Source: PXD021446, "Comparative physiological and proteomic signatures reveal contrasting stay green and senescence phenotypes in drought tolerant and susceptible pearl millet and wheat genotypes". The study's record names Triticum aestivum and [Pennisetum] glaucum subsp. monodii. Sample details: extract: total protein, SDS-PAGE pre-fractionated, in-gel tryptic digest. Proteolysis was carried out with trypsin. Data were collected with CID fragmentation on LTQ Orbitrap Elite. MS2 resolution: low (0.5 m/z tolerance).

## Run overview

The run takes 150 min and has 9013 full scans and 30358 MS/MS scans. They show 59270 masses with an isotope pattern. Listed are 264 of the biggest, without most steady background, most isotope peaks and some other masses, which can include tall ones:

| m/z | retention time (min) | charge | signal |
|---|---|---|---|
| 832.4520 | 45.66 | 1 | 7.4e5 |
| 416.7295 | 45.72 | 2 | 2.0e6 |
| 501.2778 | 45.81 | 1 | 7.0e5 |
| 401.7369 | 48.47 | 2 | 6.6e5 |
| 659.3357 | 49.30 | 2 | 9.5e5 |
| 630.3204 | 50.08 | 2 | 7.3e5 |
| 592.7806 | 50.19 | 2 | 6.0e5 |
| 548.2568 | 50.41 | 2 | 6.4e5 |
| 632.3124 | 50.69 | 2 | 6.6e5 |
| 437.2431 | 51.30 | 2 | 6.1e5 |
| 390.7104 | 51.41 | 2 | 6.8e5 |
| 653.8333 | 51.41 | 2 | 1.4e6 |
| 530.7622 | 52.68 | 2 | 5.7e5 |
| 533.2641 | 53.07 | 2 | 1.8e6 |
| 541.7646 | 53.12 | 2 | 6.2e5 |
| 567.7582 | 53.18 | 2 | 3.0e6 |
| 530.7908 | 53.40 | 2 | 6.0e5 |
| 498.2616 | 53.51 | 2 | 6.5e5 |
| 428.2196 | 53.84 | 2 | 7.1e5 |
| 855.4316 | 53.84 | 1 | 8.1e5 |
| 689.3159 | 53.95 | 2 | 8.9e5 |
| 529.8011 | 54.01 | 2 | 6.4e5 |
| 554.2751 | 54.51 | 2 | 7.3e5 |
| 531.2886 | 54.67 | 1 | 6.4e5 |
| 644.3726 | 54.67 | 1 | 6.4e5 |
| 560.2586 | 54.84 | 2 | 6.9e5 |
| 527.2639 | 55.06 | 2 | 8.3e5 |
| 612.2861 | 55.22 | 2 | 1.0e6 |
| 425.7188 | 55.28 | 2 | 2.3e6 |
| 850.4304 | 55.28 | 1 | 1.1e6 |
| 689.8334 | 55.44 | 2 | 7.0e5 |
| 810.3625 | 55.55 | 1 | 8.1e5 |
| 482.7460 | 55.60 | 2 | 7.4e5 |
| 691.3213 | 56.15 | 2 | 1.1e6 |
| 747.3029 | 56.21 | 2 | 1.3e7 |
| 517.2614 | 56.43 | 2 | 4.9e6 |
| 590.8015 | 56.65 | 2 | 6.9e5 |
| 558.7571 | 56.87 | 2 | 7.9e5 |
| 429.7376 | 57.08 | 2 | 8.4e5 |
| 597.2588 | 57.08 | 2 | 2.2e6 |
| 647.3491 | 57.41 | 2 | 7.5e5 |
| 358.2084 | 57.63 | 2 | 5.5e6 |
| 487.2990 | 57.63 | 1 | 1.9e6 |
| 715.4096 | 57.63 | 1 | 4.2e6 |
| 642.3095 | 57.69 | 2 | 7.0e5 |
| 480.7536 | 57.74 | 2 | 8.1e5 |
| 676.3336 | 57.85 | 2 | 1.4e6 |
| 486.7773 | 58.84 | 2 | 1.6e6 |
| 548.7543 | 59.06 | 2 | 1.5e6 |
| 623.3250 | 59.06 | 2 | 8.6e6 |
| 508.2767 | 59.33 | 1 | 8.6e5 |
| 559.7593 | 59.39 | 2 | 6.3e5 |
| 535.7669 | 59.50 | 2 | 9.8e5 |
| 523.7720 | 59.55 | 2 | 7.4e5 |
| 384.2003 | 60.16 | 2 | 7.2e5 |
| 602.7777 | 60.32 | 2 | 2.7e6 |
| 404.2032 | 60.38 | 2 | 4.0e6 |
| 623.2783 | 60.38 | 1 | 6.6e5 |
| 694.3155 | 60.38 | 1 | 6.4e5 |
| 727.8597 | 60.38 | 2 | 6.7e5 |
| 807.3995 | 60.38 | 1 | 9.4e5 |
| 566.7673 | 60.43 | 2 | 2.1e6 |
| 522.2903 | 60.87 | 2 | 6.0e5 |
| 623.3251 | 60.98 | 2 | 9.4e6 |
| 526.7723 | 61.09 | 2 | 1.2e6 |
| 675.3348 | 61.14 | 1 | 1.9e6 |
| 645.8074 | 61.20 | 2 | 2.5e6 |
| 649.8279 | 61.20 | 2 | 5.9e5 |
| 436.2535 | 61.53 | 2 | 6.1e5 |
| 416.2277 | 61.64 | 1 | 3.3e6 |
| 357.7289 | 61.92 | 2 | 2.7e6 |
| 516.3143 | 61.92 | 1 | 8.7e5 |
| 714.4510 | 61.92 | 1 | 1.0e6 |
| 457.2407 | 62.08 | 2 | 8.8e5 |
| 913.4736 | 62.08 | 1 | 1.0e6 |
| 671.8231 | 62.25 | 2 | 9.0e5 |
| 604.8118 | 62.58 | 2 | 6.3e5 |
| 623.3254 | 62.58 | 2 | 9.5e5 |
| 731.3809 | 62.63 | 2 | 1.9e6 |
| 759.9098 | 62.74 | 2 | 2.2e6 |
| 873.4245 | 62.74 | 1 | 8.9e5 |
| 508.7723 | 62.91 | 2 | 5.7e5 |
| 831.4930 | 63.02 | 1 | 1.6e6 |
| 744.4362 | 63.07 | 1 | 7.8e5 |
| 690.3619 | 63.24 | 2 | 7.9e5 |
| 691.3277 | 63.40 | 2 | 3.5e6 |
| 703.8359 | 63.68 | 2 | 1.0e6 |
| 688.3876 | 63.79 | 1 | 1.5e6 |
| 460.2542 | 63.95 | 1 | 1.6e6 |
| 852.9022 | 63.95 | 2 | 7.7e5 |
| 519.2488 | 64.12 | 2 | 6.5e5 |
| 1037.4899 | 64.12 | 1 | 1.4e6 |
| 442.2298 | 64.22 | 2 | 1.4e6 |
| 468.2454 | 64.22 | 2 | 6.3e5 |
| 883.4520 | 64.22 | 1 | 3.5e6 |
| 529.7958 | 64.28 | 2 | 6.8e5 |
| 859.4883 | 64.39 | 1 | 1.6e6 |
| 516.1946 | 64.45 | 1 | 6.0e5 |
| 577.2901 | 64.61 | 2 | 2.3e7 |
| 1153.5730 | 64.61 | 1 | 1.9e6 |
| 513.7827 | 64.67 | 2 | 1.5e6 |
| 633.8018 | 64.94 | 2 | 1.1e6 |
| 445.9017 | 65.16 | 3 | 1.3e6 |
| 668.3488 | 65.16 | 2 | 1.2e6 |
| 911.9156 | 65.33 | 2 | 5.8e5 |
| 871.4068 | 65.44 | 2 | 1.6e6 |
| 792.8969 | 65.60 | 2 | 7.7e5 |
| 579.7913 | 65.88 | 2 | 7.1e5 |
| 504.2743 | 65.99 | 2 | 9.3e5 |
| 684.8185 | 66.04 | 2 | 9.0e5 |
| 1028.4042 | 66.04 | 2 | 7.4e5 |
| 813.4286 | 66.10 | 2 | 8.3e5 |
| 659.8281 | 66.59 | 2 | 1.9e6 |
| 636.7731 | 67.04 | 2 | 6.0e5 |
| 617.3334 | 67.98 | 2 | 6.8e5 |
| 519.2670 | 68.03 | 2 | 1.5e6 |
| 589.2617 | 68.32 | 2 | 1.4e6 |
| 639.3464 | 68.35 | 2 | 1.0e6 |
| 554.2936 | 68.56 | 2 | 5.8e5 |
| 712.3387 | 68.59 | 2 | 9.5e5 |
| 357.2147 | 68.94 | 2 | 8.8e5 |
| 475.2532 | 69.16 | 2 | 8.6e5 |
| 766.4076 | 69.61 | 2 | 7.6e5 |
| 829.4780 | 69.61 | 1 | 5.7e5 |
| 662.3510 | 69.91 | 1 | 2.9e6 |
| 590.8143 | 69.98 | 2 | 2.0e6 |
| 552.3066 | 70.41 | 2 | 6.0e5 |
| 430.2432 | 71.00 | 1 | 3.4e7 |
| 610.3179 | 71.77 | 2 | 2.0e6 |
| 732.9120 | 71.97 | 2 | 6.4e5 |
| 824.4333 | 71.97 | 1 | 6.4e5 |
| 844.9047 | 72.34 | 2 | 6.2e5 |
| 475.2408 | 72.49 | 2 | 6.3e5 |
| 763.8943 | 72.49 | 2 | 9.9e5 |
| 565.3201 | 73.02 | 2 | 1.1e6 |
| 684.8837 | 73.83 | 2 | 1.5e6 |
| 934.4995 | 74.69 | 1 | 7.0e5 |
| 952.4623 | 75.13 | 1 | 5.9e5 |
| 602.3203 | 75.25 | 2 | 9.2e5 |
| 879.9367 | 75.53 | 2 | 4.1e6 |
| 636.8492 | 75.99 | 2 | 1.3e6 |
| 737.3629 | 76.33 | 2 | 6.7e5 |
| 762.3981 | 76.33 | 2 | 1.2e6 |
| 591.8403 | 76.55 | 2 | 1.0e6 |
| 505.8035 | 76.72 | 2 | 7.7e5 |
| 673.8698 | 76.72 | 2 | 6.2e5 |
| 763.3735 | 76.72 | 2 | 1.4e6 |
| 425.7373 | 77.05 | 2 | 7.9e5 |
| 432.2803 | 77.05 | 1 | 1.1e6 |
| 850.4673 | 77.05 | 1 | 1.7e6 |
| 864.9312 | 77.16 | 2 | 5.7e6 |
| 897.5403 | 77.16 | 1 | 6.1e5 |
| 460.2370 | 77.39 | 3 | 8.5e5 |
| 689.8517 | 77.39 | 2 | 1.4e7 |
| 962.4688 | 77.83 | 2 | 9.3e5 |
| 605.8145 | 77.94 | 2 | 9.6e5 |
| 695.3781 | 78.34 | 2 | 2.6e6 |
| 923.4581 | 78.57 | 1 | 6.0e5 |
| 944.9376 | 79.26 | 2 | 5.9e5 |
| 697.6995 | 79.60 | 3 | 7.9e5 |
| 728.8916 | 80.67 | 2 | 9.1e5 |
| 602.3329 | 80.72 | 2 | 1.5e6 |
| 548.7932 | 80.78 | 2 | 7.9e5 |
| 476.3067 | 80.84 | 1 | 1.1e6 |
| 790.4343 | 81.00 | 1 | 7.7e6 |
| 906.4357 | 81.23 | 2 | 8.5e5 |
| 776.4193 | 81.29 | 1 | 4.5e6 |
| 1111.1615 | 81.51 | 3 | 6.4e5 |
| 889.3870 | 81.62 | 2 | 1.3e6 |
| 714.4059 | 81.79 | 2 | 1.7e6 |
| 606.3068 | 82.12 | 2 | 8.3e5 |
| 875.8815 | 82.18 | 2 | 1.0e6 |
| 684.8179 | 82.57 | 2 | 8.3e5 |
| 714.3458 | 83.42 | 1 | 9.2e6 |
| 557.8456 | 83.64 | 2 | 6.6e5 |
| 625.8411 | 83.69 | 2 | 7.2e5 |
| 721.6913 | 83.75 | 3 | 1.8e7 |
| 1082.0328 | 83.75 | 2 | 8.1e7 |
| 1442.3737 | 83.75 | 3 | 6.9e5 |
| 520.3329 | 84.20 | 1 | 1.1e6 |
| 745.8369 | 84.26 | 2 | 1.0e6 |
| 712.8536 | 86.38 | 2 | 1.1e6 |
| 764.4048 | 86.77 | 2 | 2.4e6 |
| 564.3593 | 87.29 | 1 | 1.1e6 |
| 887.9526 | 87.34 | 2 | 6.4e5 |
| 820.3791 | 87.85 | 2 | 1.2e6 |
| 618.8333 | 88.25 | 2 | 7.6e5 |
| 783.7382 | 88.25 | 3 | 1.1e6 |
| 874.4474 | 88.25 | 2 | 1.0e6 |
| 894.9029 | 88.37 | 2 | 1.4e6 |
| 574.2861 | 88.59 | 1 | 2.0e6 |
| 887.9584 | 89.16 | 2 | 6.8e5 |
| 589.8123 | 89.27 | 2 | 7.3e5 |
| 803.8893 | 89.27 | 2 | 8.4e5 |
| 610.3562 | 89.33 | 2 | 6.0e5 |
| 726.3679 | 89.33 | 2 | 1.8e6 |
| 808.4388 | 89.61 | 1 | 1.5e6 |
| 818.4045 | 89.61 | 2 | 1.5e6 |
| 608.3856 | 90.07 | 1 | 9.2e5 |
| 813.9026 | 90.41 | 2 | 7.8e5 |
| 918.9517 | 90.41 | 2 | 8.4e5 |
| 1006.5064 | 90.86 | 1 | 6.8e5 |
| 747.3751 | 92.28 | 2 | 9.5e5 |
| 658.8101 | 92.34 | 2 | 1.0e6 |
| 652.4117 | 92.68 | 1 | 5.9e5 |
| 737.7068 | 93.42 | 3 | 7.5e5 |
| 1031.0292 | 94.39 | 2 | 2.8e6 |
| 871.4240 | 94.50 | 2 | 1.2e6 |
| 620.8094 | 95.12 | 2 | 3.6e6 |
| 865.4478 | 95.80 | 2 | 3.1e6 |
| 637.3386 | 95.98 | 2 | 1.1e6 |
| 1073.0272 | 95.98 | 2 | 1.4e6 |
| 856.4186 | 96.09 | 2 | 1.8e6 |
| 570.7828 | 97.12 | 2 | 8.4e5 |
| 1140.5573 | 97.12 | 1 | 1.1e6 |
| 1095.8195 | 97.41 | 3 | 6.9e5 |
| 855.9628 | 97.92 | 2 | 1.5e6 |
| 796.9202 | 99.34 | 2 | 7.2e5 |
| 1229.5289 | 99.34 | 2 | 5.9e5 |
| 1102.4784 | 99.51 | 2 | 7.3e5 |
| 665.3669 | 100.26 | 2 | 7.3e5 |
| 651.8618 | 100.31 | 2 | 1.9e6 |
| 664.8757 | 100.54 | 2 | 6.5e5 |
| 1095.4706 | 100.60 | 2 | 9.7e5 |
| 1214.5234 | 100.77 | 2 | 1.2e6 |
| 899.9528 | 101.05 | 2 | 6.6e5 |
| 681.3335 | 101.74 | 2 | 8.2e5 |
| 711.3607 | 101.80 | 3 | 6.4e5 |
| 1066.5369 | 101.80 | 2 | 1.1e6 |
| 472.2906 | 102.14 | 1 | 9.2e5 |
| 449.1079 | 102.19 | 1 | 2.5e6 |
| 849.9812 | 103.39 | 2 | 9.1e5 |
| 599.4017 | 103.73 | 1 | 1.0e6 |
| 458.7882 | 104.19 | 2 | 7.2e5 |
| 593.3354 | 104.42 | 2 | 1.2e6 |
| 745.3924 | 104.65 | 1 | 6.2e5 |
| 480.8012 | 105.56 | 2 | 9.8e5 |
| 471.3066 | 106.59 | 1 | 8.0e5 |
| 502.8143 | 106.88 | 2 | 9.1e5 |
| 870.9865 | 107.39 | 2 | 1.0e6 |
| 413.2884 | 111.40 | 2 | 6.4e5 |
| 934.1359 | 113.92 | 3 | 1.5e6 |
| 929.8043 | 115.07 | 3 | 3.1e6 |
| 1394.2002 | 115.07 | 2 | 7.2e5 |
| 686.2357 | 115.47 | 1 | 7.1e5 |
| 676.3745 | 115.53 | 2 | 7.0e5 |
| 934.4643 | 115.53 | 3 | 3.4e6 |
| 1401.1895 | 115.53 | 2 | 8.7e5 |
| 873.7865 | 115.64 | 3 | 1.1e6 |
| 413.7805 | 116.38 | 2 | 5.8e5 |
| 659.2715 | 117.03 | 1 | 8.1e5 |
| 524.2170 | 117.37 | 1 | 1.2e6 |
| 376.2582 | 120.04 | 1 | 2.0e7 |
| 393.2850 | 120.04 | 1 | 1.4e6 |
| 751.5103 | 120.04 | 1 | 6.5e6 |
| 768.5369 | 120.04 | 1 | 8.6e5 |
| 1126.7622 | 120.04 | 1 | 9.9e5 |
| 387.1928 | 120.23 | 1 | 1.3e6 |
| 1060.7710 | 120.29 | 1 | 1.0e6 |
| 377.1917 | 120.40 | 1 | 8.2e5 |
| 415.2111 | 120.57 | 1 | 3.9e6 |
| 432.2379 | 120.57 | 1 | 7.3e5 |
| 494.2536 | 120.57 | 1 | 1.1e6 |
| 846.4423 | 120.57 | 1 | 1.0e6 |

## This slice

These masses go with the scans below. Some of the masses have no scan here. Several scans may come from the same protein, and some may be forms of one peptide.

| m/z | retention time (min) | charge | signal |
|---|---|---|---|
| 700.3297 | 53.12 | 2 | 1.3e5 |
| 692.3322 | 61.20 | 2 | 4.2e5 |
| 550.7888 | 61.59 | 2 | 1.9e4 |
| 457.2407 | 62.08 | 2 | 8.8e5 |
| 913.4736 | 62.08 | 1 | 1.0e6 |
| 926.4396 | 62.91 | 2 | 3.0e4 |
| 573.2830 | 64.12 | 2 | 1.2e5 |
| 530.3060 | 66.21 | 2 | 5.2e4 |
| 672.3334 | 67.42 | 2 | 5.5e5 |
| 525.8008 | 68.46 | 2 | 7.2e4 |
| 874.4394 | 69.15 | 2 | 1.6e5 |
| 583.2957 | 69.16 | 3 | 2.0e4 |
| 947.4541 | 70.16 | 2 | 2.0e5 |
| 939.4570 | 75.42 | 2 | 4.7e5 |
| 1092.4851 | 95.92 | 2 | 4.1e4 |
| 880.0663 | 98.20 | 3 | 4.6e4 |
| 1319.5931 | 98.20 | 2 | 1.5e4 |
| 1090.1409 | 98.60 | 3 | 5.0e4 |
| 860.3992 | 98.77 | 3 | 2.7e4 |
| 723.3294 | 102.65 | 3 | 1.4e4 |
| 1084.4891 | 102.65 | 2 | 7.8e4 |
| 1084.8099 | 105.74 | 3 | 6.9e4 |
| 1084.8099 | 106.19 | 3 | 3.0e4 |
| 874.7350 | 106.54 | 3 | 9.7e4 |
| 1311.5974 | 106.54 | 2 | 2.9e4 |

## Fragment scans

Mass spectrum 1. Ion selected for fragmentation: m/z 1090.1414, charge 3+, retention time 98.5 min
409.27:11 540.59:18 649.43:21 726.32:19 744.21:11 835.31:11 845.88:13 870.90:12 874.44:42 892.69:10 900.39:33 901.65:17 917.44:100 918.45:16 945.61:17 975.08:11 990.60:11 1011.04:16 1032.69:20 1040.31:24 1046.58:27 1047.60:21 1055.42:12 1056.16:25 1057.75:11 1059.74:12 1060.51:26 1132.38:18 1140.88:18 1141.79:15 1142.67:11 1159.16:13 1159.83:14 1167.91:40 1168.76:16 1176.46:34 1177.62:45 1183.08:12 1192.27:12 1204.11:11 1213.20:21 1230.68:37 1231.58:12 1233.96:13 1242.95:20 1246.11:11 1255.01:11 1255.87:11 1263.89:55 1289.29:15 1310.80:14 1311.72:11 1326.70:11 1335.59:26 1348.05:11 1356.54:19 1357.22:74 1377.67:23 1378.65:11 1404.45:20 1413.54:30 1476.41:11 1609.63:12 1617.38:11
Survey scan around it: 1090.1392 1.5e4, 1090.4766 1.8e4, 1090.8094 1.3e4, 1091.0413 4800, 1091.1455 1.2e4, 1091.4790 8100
Fragment assignments:
649.43 → y7
874.44 → b23+++
900.39 → y9-NH3
917.44 → y9
918.45 → y9 isotope
1046.58 → b9
1047.60 → b9 isotope
1055.42 → y20++
1159.83 → b10
1167.91 → b21-H2O++
1176.46 → b21++
1213.20 → y23++
1263.89 → y24++
1310.80 → b23++
1356.54 → y25++
1413.54 → y26++
Candidates:
1. DNLTLWTSDISEDAAEEM[+15.9949]KDAPK[+43.0058]GESGDGQ | very weak, 30%
2. DNLTLWTSDISEDAAEEM[+15.9949]K[+43.0058]DAPKGESGDGQ | very weak, 10%
3. none of these | weak, 60%
The site of the modification is ambiguous.

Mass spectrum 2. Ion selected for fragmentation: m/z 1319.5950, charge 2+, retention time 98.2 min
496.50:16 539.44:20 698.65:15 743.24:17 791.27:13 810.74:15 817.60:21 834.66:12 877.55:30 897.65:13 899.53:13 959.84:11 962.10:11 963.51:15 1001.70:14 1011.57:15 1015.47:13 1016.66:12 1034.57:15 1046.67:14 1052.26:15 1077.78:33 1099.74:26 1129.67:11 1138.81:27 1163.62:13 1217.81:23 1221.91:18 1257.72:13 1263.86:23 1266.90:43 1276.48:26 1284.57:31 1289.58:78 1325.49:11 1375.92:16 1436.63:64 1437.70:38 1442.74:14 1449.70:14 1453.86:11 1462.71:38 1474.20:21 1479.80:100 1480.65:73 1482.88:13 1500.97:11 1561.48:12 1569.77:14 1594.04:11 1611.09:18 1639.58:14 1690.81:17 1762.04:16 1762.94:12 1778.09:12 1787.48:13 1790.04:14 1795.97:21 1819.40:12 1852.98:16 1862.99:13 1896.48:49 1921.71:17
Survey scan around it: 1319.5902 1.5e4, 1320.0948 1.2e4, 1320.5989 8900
Fragment assignments: no ion series assigned
Candidates: unidentified

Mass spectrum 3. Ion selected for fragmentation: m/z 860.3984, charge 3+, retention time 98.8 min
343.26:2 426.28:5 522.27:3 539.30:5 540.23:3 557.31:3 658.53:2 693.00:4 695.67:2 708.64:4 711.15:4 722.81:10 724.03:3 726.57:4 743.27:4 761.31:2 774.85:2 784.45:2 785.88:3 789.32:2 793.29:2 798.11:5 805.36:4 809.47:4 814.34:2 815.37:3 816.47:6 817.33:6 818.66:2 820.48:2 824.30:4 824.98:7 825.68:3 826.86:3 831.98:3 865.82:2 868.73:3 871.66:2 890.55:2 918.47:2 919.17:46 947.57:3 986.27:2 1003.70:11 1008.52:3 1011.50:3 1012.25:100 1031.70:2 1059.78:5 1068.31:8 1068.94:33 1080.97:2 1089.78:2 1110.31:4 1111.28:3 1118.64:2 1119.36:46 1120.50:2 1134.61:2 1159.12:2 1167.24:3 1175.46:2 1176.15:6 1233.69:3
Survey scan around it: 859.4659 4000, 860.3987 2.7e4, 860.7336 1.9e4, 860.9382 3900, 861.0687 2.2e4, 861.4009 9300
Fragment assignments:
343.26 → b3
539.30 → b5-H2O
557.31 → b5
743.27 → b6
824.98 → y15++
919.17 → y17++
947.57 → y8
1012.25 → y18++
1068.94 → y19++
1119.36 → y20++
Candidates:
1. DNLTLWTSDISEDAAEEMKDAPK | very strong, 99%

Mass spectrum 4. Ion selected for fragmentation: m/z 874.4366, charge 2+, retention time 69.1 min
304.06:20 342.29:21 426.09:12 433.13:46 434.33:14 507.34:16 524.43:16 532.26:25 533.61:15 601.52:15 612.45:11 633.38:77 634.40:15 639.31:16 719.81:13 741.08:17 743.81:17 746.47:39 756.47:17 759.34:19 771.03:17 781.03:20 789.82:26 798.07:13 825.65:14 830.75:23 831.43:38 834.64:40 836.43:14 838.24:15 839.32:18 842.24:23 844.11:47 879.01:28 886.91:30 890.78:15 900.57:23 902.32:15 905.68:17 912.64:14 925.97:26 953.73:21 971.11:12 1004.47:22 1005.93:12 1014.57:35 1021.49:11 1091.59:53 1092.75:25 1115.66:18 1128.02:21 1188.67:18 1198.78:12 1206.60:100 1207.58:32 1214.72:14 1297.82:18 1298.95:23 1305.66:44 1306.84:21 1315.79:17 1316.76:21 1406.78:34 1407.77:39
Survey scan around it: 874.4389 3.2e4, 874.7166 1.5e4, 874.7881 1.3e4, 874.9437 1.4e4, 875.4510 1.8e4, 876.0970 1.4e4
Fragment assignments:
342.29 → b3
433.13 → y3
524.43 → b5-H2O
532.26 → y4
633.38 → y5
634.40 → y5 isotope
639.31 → b6-H2O
746.47 → y6
1004.47 → y8
1091.59 → y9
1092.75 → y9 isotope
1115.66 → b10
1188.67 → a11 or y10-H2O
1206.60 → y10
1207.58 → y10 isotope
1305.66 → y11
1306.84 → y11 isotope
1315.79 → b12
1406.78 → y12
Candidates:
1. VAK[+43.0058]TVDSEELTVEER | strong, 90%

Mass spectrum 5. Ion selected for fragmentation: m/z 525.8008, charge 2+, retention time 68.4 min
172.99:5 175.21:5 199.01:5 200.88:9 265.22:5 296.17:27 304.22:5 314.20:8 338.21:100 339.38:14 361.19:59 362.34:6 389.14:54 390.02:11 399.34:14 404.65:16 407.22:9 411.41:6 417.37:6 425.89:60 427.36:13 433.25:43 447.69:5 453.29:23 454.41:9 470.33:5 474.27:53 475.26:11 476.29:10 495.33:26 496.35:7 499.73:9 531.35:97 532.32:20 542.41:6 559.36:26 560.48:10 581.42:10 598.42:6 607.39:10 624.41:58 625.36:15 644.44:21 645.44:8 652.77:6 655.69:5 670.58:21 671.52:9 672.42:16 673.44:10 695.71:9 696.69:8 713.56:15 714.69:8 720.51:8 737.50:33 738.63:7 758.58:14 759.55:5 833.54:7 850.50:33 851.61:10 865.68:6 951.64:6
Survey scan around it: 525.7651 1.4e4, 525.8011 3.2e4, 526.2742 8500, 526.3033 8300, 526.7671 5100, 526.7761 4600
Fragment assignments:
175.21 → y1
314.20 → b3
338.21 → y2
399.34 → a4
425.89 → y6++
427.36 → b4
453.29 → y3
454.41 → y3 isotope
581.42 → b5-NH3
598.42 → b5
607.39 → y4-NH3
624.41 → y4
625.36 → y4 isotope
713.56 → b6
714.69 → b6 isotope
720.51 → y5-NH3
737.50 → y5
738.63 → y5 isotope
833.54 → y6-NH3
850.50 → y6
851.61 → y6 isotope
951.64 → y7
Candidates:
1. VTLIK[+43.0058]DYR | strong, 90%

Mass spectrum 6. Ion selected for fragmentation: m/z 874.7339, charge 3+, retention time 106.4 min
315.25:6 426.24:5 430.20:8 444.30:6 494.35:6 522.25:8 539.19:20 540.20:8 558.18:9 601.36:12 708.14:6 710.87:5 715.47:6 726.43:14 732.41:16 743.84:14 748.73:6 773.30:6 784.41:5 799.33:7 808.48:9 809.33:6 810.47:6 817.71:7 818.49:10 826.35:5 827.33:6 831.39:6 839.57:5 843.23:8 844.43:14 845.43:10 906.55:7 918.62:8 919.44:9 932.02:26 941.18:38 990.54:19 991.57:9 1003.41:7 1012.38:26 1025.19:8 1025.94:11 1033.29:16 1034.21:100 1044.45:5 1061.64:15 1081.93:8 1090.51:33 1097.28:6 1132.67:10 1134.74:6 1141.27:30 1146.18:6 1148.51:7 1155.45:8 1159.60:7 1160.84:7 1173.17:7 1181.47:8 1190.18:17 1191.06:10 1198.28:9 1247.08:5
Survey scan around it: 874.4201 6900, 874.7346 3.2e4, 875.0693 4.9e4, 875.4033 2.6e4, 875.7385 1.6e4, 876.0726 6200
Fragment assignments:
426.24 → b4-H2O
430.20 → y4
444.30 → b4
601.36 → y5
726.43 → b6-NH3
732.41 → y6 or y13++
844.43 → b7 or y7-NH3
990.54 → y8
991.57 → y8 isotope
1044.45 → y9-NH3
1061.64 → y9
1097.28 → b19++
1132.67 → y10
1159.60 → b10
1190.18 → b21++
Candidates:
1. DNLTLWTSDISEDAAEEMK[+43.0058]DAPK | strong, 90%

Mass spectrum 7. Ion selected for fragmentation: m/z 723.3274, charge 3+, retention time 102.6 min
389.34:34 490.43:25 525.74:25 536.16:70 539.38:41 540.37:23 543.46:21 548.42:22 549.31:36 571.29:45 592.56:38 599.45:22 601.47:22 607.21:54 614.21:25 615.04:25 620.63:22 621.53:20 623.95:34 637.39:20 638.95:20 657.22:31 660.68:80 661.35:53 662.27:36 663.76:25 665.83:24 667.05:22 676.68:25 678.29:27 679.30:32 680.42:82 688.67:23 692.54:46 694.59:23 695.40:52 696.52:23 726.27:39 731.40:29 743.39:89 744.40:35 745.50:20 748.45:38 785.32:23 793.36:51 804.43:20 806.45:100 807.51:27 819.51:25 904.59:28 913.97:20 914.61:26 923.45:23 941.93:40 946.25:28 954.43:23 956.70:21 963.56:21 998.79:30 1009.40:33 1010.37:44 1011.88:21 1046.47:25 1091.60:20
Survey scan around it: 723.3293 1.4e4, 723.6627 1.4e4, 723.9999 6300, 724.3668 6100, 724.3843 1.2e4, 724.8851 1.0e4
Against scan 3, the neutral mass is about 411.21 Da lighter. Shared peaks include that scan's b6. Shifted by that mass, divided by the ion's charge: scan 3's y8 to 536.16 (y4 here), y18++ to 806.45 (y14++ here).
Fragment assignments:
536.16 → y4
571.29 → b10-H2O++
607.21 → y5
623.95 → b11++
678.29 → y6
679.30 → b12-H2O++
743.39 → b6
744.40 → b6 isotope
793.36 → y7
806.45 → y14++
946.25 → b17++
1009.40 → y9
1011.88 → b18++
1046.47 → b9
Candidates:
1. DNLTLWTSDISEDAAEEMK | strong, 90%

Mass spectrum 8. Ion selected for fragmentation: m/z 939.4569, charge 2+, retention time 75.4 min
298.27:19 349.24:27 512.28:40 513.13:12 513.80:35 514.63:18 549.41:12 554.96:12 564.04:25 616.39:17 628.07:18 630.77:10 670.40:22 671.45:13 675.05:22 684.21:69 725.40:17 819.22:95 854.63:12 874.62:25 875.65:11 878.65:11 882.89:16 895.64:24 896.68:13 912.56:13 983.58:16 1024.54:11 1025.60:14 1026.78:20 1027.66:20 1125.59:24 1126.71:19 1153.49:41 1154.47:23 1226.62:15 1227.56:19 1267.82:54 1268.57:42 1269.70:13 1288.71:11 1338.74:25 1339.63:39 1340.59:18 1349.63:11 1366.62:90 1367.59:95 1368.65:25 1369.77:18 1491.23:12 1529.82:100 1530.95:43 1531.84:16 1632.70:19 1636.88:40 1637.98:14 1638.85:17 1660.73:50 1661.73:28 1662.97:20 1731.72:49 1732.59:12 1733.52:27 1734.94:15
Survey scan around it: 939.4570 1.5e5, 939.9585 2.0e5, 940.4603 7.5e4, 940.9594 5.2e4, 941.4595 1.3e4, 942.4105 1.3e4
Fragment assignments:
349.24 → y3
512.28 → y4
513.13 → y4 isotope
670.40 → y11++
684.21 → b12++
725.40 → y6
819.22 → y14++
854.63 → y7
882.89 → y15++
895.64 → b8
896.68 → b8 isotope
983.58 → y8
1024.54 → b9
1125.59 → a10
1153.49 → b10
1154.47 → b10 isotope
1226.62 → y10
1267.82 → b11
1339.63 → y11
1340.59 → y11 isotope
1349.63 → b12-NH3
1366.62 → b12
1367.59 → b12 isotope
1529.82 → b13
1530.95 → b13 isotope
1636.88 → y14
1637.98 → y14 isotope
1660.73 → b14
1661.73 → b14 isotope
1731.72 → b15
1732.59 → b15 isotope
Candidates:
1. [+42.0106]-AQPAELSREENVYMAK | very strong, 99%

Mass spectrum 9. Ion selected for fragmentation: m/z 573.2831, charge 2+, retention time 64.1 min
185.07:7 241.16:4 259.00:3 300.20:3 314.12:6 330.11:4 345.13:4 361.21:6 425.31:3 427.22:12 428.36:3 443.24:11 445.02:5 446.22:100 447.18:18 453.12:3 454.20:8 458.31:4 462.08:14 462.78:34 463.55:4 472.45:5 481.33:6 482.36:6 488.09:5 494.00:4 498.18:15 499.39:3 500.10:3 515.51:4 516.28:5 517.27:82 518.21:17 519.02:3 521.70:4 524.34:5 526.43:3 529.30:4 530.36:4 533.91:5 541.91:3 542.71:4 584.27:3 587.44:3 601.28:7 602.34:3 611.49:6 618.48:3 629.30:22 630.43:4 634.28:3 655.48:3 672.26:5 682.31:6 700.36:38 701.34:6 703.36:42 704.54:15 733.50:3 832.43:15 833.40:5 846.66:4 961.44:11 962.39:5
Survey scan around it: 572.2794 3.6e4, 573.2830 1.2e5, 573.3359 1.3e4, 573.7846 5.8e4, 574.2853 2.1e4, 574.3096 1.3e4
Fragment assignments:
185.07 → b2
314.12 → b3
443.24 → b4
446.22 → y4
447.18 → y4 isotope
517.27 → y5
518.21 → y5 isotope
601.28 → a5
629.30 → b5
630.43 → b5 isotope
682.31 → b6-H2O
700.36 → b6
701.34 → b6 isotope
703.36 → y6
704.54 → y6 isotope
832.43 → y7
833.40 → y7 isotope
961.44 → y8
962.39 → y8 isotope
Candidates:
1. LAEEWAPSSR | very strong, 99%

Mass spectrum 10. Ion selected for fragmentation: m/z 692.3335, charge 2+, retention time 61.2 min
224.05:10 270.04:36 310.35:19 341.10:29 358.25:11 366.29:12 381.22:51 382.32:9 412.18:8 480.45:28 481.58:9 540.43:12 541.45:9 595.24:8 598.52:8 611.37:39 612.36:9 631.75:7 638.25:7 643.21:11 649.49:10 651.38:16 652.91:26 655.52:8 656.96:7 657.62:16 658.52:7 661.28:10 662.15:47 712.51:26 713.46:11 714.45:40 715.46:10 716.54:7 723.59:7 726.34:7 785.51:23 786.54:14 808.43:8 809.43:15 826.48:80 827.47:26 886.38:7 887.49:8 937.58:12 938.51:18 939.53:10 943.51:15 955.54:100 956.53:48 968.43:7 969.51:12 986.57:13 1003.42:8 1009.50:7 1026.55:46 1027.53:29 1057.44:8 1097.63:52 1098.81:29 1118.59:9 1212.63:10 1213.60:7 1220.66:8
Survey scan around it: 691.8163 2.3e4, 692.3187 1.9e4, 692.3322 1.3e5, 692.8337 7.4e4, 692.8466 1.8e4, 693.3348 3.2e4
Fragment assignments:
310.35 → y2
358.25 → b3
381.22 → y3
382.32 → y3 isotope
412.18 → b4-NH3
480.45 → y4
481.58 → y4 isotope
540.43 → b5-H2O or y10-H2O++
611.37 → y5
612.36 → y5 isotope
712.51 → y6
713.46 → y6 isotope
808.43 → y7-H2O
809.43 → y7-NH3
826.48 → y7
827.47 → y7 isotope
886.38 → b8-H2O
887.49 → b8-NH3
938.51 → y8-NH3
939.53 → y8-NH3 isotope
955.54 → y8
956.53 → y8 isotope
986.57 → b9-NH3
1003.42 → b9
1009.50 → y9-NH3
1026.55 → y9
1027.53 → y9 isotope
1057.44 → b10-NH3
1097.63 → y10
1098.81 → y10 isotope
1212.63 → y11
1213.60 → y11 isotope
1220.66 → b11-NH3
Candidates:
1. K[+43.0058]DAAENTMVAYK | weak, 60%
2. [+43.0058]-KDAAENTMVAYK | very weak, 30%
The site of the modification is ambiguous.

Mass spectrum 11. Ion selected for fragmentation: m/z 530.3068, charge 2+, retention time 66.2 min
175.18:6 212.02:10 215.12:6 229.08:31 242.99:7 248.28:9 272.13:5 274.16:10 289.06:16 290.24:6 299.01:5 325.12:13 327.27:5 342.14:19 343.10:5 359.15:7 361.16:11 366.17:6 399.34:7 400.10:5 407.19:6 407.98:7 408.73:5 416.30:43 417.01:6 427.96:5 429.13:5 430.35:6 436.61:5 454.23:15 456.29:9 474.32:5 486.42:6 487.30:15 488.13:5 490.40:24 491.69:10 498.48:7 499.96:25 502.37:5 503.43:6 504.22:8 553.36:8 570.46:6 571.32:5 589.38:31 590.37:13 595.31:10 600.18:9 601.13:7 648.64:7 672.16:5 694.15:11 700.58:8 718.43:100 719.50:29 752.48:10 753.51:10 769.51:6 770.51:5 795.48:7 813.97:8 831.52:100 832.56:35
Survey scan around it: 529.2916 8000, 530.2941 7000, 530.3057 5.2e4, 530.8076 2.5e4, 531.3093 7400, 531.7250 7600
Fragment assignments:
212.02 → b2-NH3
229.08 → b2
248.28 → y2
325.12 → b3-NH3
342.14 → b3
361.16 → y3
416.30 → y7++
454.23 → b4-NH3
490.40 → y4
553.36 → b5-NH3
570.46 → b5
589.38 → y5
590.37 → y5 isotope
718.43 → y6
719.50 → y6 isotope
795.48 → b7-NH3
831.52 → y7
832.56 → y7 isotope
Candidates:
1. GK[+43.0058]IEVELTK | strong, 85%
2. none of these | very weak, 15%

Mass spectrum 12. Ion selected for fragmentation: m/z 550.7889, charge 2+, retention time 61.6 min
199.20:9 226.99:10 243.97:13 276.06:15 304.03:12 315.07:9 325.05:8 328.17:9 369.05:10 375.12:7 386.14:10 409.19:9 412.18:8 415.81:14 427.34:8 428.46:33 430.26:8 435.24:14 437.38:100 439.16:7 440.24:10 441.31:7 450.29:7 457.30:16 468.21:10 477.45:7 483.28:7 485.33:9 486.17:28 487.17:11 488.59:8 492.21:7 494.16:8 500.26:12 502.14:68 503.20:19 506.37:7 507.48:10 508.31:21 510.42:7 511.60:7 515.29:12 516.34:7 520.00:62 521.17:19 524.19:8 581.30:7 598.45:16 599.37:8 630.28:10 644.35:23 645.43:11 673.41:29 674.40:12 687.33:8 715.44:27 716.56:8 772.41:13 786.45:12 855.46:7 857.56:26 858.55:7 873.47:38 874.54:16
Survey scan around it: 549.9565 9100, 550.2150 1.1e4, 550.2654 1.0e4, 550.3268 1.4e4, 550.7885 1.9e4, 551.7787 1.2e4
Fragment assignments:
226.99 → b2-NH3
243.97 → b2
315.07 → b3
375.12 → y3
386.14 → b4
439.16 → b5-H2O
440.24 → b5-NH3
457.30 → b5
644.35 → y6
645.43 → y6 isotope
715.44 → y7
716.56 → y7 isotope
786.45 → y8
855.46 → b9
857.56 → y9
858.55 → y9 isotope
Candidates:
1. DQAAAVGLEAR | strong, 90%

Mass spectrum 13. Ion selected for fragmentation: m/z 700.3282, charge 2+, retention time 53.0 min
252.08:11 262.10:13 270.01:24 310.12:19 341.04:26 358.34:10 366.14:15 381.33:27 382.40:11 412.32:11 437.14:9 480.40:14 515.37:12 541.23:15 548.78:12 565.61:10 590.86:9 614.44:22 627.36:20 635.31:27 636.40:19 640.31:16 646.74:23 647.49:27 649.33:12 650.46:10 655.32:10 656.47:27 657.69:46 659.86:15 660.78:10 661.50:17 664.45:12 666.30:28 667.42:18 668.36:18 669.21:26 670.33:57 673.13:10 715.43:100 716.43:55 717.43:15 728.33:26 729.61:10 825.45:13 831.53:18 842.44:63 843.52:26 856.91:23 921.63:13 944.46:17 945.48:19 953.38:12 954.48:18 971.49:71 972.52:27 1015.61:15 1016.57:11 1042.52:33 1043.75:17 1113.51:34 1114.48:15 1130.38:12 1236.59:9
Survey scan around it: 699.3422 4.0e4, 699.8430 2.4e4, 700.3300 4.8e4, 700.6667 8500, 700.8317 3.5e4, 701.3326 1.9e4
Fragment assignments:
310.12 → y2
358.34 → b3
381.33 → y3
480.40 → y4
541.23 → b5-NH3
627.36 → y5
655.32 → b6-NH3
728.33 → y6
825.45 → y7-NH3
842.44 → y7
843.52 → y7 isotope
954.48 → y8-NH3
971.49 → y8
972.52 → y8 isotope
1042.52 → y9
1113.51 → y10
1114.48 → y10 isotope
1236.59 → b11-NH3
Candidates:
1. K[+43.0058]DAAENTM[+15.9949]VAYK | weak, 60%
2. [+43.0058]-KDAAENTM[+15.9949]VAYK | very weak, 30%
The site of the modification is ambiguous.

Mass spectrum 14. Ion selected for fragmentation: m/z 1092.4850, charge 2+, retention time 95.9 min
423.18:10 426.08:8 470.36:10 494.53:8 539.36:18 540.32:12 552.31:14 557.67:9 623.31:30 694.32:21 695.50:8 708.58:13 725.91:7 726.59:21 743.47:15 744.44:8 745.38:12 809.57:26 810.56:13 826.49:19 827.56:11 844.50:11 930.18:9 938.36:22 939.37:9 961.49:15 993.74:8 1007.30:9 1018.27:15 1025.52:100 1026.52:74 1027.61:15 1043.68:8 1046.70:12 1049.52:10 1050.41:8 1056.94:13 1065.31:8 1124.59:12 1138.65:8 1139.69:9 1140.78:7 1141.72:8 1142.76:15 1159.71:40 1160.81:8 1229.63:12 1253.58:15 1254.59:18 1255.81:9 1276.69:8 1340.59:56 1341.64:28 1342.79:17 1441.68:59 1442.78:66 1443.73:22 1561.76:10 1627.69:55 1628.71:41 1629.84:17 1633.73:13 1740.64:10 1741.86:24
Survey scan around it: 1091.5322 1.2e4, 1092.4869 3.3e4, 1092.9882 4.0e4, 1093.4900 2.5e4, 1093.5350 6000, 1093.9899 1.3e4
Against scan 7, this peptide measures about 16.00 Da heavier. The peaks in common include that scan's b6. Shifted by that mass: scan 7's y4 to 552.31, y5 to 623.31, y6 to 694.32, y9 to 1025.52.
Fragment assignments:
423.18 → y3
539.36 → b5-H2O
552.31 → y4
623.31 → y5
694.32 → y6
695.50 → y6 isotope
743.47 → b6
744.44 → b6 isotope
826.49 → b7-H2O
827.56 → b7-H2O isotope
844.50 → b7
938.36 → y8
939.37 → y8 isotope
1025.52 → y9
1026.52 → y9 isotope
1138.65 → y10
1141.72 → b10-H2O
1159.71 → b10
1160.81 → b10 isotope
1229.63 → b11-NH3
1253.58 → y11
1340.59 → y12
1341.64 → y12 isotope
1441.68 → y13
1442.78 → y13 isotope
1561.76 → b14
1627.69 → y14
1628.71 → y14 isotope
Candidates:
1. DNLTLWTSDISEDAAEEM[+15.9949]K | very strong, 99%

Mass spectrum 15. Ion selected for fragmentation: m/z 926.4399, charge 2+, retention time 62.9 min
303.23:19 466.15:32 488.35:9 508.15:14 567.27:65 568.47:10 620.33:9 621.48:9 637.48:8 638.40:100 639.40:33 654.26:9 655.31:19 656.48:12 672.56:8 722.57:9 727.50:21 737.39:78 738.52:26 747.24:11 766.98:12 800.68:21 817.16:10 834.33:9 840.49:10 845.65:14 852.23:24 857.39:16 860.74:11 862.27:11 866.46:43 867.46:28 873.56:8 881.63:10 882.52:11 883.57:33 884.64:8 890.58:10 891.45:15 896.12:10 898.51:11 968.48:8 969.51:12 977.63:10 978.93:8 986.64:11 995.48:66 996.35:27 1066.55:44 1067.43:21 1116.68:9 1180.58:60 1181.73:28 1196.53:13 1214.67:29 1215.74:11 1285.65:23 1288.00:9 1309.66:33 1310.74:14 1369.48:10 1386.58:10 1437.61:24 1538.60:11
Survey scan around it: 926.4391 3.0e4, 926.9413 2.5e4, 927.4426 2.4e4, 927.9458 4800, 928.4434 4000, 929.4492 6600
Fragment assignments:
303.23 → y2
466.15 → y3
567.27 → y4
620.33 → y5-H2O
638.40 → y5
639.40 → y5 isotope
654.26 → b6-H2O
655.31 → b6-NH3
737.39 → y6
738.52 → y6 isotope
834.33 → y14++
857.39 → b8
866.46 → y7
867.46 → y7 isotope
968.48 → b9-H2O
969.51 → b9-NH3
995.48 → y8
996.35 → y8 isotope
1066.55 → y9
1067.43 → y9 isotope
1180.58 → y10
1181.73 → y10 isotope
1196.53 → b11-H2O
1214.67 → b11
1215.74 → b11 isotope
1285.65 → b12
1309.66 → y11
1310.74 → y11 isotope
1386.58 → b13
1437.61 → y12
1538.60 → y13
Candidates:
1. IAETQENAEEVATYQR | very strong, 99%

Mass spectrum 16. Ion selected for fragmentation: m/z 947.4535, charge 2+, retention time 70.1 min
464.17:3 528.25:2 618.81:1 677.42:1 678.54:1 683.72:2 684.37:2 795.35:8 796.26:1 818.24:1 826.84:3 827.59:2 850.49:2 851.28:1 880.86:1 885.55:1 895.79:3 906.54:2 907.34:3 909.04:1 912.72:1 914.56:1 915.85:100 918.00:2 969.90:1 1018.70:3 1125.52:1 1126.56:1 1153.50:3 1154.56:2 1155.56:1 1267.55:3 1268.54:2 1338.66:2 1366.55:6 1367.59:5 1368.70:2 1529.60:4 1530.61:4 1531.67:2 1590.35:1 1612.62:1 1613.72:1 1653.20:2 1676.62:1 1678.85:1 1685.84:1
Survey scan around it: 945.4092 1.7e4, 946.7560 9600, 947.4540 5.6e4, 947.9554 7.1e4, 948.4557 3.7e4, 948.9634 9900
Compared with scan 8, this peptide measures about 15.99 Da heavier. The peaks in common include scan 8's b10, b11, b12 and b13. Moved by the same mass, divided by the ion's charge: scan 8's y14++ to 826.84.
Fragment assignments:
826.84 → y14++
1153.50 → b10
1154.56 → b10 isotope
1267.55 → b11
1268.54 → b11 isotope
1366.55 → b12
1367.59 → b12 isotope
1529.60 → b13
1530.61 → b13 isotope
Candidates:
1. [+42.0106]-AQPAELSREENVYM[+15.9949]AK | strong, 90%

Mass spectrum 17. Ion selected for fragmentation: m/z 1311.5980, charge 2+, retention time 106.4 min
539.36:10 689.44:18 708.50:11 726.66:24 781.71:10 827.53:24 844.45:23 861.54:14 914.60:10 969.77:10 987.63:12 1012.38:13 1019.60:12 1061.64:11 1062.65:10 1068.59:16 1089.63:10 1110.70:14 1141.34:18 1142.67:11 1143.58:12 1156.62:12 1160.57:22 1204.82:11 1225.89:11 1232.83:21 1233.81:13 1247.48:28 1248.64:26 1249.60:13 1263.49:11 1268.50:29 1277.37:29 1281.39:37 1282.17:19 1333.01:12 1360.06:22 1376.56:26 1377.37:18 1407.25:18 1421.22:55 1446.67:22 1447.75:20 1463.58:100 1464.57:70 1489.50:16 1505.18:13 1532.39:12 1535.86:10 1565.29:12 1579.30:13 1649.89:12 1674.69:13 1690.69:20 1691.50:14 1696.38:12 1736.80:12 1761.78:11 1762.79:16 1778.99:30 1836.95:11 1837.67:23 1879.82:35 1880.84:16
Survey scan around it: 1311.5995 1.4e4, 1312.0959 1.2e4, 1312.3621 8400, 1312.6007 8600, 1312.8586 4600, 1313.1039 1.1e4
Fragment assignments:
539.36 → b5-H2O
844.45 → b7
861.54 → y7
1247.48 → y11
1248.64 → y11 isotope
1376.56 → y12
1377.37 → y12 isotope
1463.58 → y13
1464.57 → y13 isotope
1674.69 → y15-NH3
1761.78 → b16
1879.82 → y17
1880.84 → y17 isotope
Candidates:
1. DNLTLWTSDISEDAAEEMK[+43.0058]DAPK | very weak, 30%
2. DNLTLWTSDISEDAAEEMKDAPK[+43.0058] | very weak, 10%
3. none of these | weak, 60%
The site of the modification is ambiguous.

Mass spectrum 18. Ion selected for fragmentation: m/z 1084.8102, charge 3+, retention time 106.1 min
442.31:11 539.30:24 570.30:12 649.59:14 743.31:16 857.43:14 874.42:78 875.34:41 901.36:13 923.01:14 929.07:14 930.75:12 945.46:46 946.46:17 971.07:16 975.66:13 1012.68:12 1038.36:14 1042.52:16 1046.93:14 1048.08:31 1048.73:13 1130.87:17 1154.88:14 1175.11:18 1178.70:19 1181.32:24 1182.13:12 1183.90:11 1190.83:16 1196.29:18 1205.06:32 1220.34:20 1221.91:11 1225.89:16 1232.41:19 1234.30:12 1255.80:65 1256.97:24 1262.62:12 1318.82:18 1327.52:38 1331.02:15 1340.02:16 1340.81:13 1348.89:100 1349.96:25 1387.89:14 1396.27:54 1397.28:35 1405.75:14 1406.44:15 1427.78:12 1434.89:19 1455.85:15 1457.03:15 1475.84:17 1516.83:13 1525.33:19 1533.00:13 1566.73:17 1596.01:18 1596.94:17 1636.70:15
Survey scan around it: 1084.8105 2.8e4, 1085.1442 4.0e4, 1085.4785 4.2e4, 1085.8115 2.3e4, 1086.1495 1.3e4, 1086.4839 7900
Fragment assignments: no ion series assigned
Candidates: unknown

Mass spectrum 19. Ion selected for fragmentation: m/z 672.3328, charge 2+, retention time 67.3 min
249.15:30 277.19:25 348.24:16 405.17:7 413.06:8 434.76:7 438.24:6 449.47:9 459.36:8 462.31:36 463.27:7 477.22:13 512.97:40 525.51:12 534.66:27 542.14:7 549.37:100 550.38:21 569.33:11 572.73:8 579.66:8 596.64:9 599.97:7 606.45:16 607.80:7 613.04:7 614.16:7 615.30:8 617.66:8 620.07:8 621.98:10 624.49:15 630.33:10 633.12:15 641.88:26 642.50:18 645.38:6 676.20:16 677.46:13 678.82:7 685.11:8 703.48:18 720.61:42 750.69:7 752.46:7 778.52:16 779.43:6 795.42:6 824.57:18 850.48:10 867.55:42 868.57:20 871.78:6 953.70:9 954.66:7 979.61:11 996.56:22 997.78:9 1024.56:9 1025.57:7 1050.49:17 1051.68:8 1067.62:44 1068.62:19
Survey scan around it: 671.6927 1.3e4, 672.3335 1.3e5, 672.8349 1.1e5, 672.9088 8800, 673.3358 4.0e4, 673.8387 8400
Fragment assignments:
249.15 → a2
277.19 → b2
348.24 → b3
405.17 → y3
459.36 → b4-H2O
462.31 → y4
463.27 → y4 isotope
477.22 → b4
549.37 → y5
550.38 → y5 isotope
606.45 → b5-H2O
624.49 → b5
720.61 → y6
778.52 → b6-NH3
779.43 → b6-NH3 isotope
795.42 → b6
850.48 → y7-NH3
867.55 → y7
868.57 → y7 isotope
996.56 → y8
1067.62 → y9
1068.62 → y9 isotope
Candidates:
1. YLAEFK[+43.0058]SGTER | strong, 90%

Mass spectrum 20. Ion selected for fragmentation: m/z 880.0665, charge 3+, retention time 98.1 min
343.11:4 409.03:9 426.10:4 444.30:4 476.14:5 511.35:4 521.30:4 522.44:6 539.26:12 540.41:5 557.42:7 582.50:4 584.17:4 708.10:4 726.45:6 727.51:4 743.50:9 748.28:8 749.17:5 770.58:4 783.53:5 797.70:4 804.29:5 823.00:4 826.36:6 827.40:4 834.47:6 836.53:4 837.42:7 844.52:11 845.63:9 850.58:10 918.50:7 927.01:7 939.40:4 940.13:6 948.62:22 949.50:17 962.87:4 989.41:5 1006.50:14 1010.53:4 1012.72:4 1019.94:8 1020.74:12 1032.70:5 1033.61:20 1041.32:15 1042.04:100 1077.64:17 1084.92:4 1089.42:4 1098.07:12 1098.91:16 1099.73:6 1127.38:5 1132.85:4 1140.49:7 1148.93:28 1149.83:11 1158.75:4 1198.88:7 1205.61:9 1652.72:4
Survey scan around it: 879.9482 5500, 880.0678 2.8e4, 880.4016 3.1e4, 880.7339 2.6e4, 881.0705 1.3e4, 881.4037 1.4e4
Fragment assignments:
343.11 → b3
444.30 → b4
539.26 → y9++ or b5-H2O
557.42 → b5
743.50 → b6
748.28 → y6
749.17 → y6 isotope
844.52 → b7
948.62 → y17++
1006.50 → y8
1010.53 → b18-H2O++
1041.32 → y18++
1077.64 → y9
1098.07 → y19++
1148.93 → y20++
Candidates:
1. DNLTLWTSDISEDAAEEM[+15.9949]K[+43.0058]DAPK | very weak, 35%
2. none of these | moderate, 65%

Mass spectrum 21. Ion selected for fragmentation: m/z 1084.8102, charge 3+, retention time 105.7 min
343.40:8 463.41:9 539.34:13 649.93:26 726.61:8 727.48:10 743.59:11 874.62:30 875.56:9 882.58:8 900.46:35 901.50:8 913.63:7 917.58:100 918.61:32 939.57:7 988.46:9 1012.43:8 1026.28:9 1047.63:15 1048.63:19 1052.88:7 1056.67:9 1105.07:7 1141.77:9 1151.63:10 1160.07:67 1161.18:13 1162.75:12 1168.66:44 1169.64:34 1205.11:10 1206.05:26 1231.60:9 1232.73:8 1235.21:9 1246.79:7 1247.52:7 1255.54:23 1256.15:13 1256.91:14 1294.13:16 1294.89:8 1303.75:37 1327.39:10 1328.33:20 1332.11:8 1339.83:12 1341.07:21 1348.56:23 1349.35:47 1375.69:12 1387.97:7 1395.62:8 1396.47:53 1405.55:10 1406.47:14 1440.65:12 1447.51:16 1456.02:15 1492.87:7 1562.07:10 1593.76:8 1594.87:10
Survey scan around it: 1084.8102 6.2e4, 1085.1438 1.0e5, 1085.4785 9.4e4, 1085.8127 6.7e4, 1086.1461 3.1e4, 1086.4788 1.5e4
Fragment assignments:
343.40 → b3
463.41 → y5
539.34 → b5-H2O
743.59 → b6
900.46 → y9-NH3
901.50 → y9-NH3 isotope
913.63 → b8-H2O
917.58 → y9
918.61 → y9 isotope
939.57 → y18++
988.46 → y10
1047.63 → y20++
1168.66 → b21++
1205.11 → y23++
1231.60 → y12
1232.73 → y12 isotope
1255.54 → y24++
1348.56 → y25++
1375.69 → b12
1395.62 → b25++
1405.55 → y26++
1456.02 → y27++
Candidates:
1. DNLTLWTSDISEDAAEEMKDAPK[+43.0058]GESGDGQ | very weak, 30%
2. none of these | moderate, 70%

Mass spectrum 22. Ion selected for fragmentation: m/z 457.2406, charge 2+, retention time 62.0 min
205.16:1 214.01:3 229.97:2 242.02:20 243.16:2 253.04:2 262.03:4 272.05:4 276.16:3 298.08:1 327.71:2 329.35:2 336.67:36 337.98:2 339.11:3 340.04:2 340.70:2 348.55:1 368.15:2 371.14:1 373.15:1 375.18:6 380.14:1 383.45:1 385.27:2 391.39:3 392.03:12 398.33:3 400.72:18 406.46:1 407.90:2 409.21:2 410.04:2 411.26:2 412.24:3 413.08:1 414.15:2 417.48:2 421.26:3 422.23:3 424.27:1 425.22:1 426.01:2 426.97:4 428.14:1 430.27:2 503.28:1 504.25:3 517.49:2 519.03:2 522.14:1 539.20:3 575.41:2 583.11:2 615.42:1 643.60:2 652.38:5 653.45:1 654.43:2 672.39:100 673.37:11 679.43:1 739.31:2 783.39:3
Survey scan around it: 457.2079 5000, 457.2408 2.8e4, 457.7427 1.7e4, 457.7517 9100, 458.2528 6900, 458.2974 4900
Compared with scan 8, this peptide measures about 964.43 Da lighter. Shifted by that mass, divided by the ion's charge: that scan's y10 to 262.03 (y2 here), y11 to 375.18 (y3 here), y14 to 672.39 (y6 here), y14++ to 336.67 (y6++ here), y15++ to 400.72 (y7++ here).
Fragment assignments:
214.01 → a2
242.02 → b2
262.03 → y2
336.67 → y6++
339.11 → b3
375.18 → y3
392.03 → b4-H2O or y7-H2O++
400.72 → y7++
504.25 → y4
539.20 → b5
575.41 → y5
652.38 → b6
653.45 → b6 isotope
654.43 → y6-H2O
672.39 → y6
673.37 → y6 isotope
783.39 → y7-NH3
Candidates:
1. [+42.0106]-AQPAELSR | very strong, 99%

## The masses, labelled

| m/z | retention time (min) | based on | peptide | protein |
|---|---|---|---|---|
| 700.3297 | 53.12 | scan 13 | K[+43.0058]DAAENTM[+15.9949]VAYK (site uncertain) | 14R1 |
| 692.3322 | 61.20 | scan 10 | K[+43.0058]DAAENTMVAYK (site uncertain) | 14R1 |
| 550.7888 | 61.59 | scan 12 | DQAAAVGLEAR | N-acyl-aliphatic-L-amino acid amidohydrolase (A0A3B6SCZ8) |
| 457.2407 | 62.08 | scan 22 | [+42.0106]-AQPAELSR | 14R1 |
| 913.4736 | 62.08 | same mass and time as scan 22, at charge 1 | [+42.0106]-AQPAELSR | 14R1 |
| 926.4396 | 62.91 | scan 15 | IAETQENAEEVATYQR | 68 kDa protein HP68 (A0A3B6ISY7) |
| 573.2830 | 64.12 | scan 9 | LAEEWAPSSR | N-acyl-aliphatic-L-amino acid amidohydrolase (A0A3B6SCZ8) |
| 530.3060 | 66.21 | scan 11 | GK[+43.0058]IEVELTK | 14R1 |
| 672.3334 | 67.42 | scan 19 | YLAEFK[+43.0058]SGTER | 14R1 |
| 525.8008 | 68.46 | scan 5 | VTLIK[+43.0058]DYR | 14R1 |
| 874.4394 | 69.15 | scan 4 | VAK[+43.0058]TVDSEELTVEER | 14R1 |
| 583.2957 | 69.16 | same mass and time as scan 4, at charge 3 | VAK[+43.0058]TVDSEELTVEER | 14R1 |
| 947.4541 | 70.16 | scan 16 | [+42.0106]-AQPAELSREENVYM[+15.9949]AK | 14R1 |
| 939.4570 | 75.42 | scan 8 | [+42.0106]-AQPAELSREENVYMAK | 14R1 |
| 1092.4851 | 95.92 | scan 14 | DNLTLWTSDISEDAAEEM[+15.9949]K | 14R1 |
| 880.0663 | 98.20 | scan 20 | DNLTLWTSDISEDAAEEM[+15.9949]K[+43.0058]DAPK (only a guess) | 14R1, if the peptide is right |
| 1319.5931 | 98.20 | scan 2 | no label | - |
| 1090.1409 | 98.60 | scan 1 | DNLTLWTSDISEDAAEEM[+15.9949]KDAPK[+43.0058]GESGDGQ (only a guess) | 14R1, if the peptide is right |
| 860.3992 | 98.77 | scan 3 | DNLTLWTSDISEDAAEEMKDAPK | 14R1 |
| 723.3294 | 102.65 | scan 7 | DNLTLWTSDISEDAAEEMK | 14R1 |
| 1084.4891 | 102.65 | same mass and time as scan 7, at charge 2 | DNLTLWTSDISEDAAEEMK | 14R1 |
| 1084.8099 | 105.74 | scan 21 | DNLTLWTSDISEDAAEEMKDAPK[+43.0058]GESGDGQ (only a guess) | 14R1, if the peptide is right |
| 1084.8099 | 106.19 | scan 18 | no label | - |
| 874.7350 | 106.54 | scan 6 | DNLTLWTSDISEDAAEEMK[+43.0058]DAPK | 14R1 |
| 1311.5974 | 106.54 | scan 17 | DNLTLWTSDISEDAAEEMK[+43.0058]DAPK (only a guess) | 14R1, if the peptide is right |

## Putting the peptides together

- Scans 3, 4, 5, 6, 7, 8, 10, 11, 13, 14, 16, 19 and 22: 9 peptides of 14-3-3 protein (14R1, A0A9R1FV56, Triticum aestivum). These scans cover residues 2-17, 35-49, 86-102, 138-160 and 233-255 of its 262 residues. Scans 1, 17, 20 and 21 may belong here too.
- Scans 9 and 12: 2 peptides of N-acyl-aliphatic-L-amino acid amidohydrolase (LOC123157518, A0A3B6SCZ8, Triticum aestivum). These scans cover residues 106-116 and 362-371 of its 493 residues.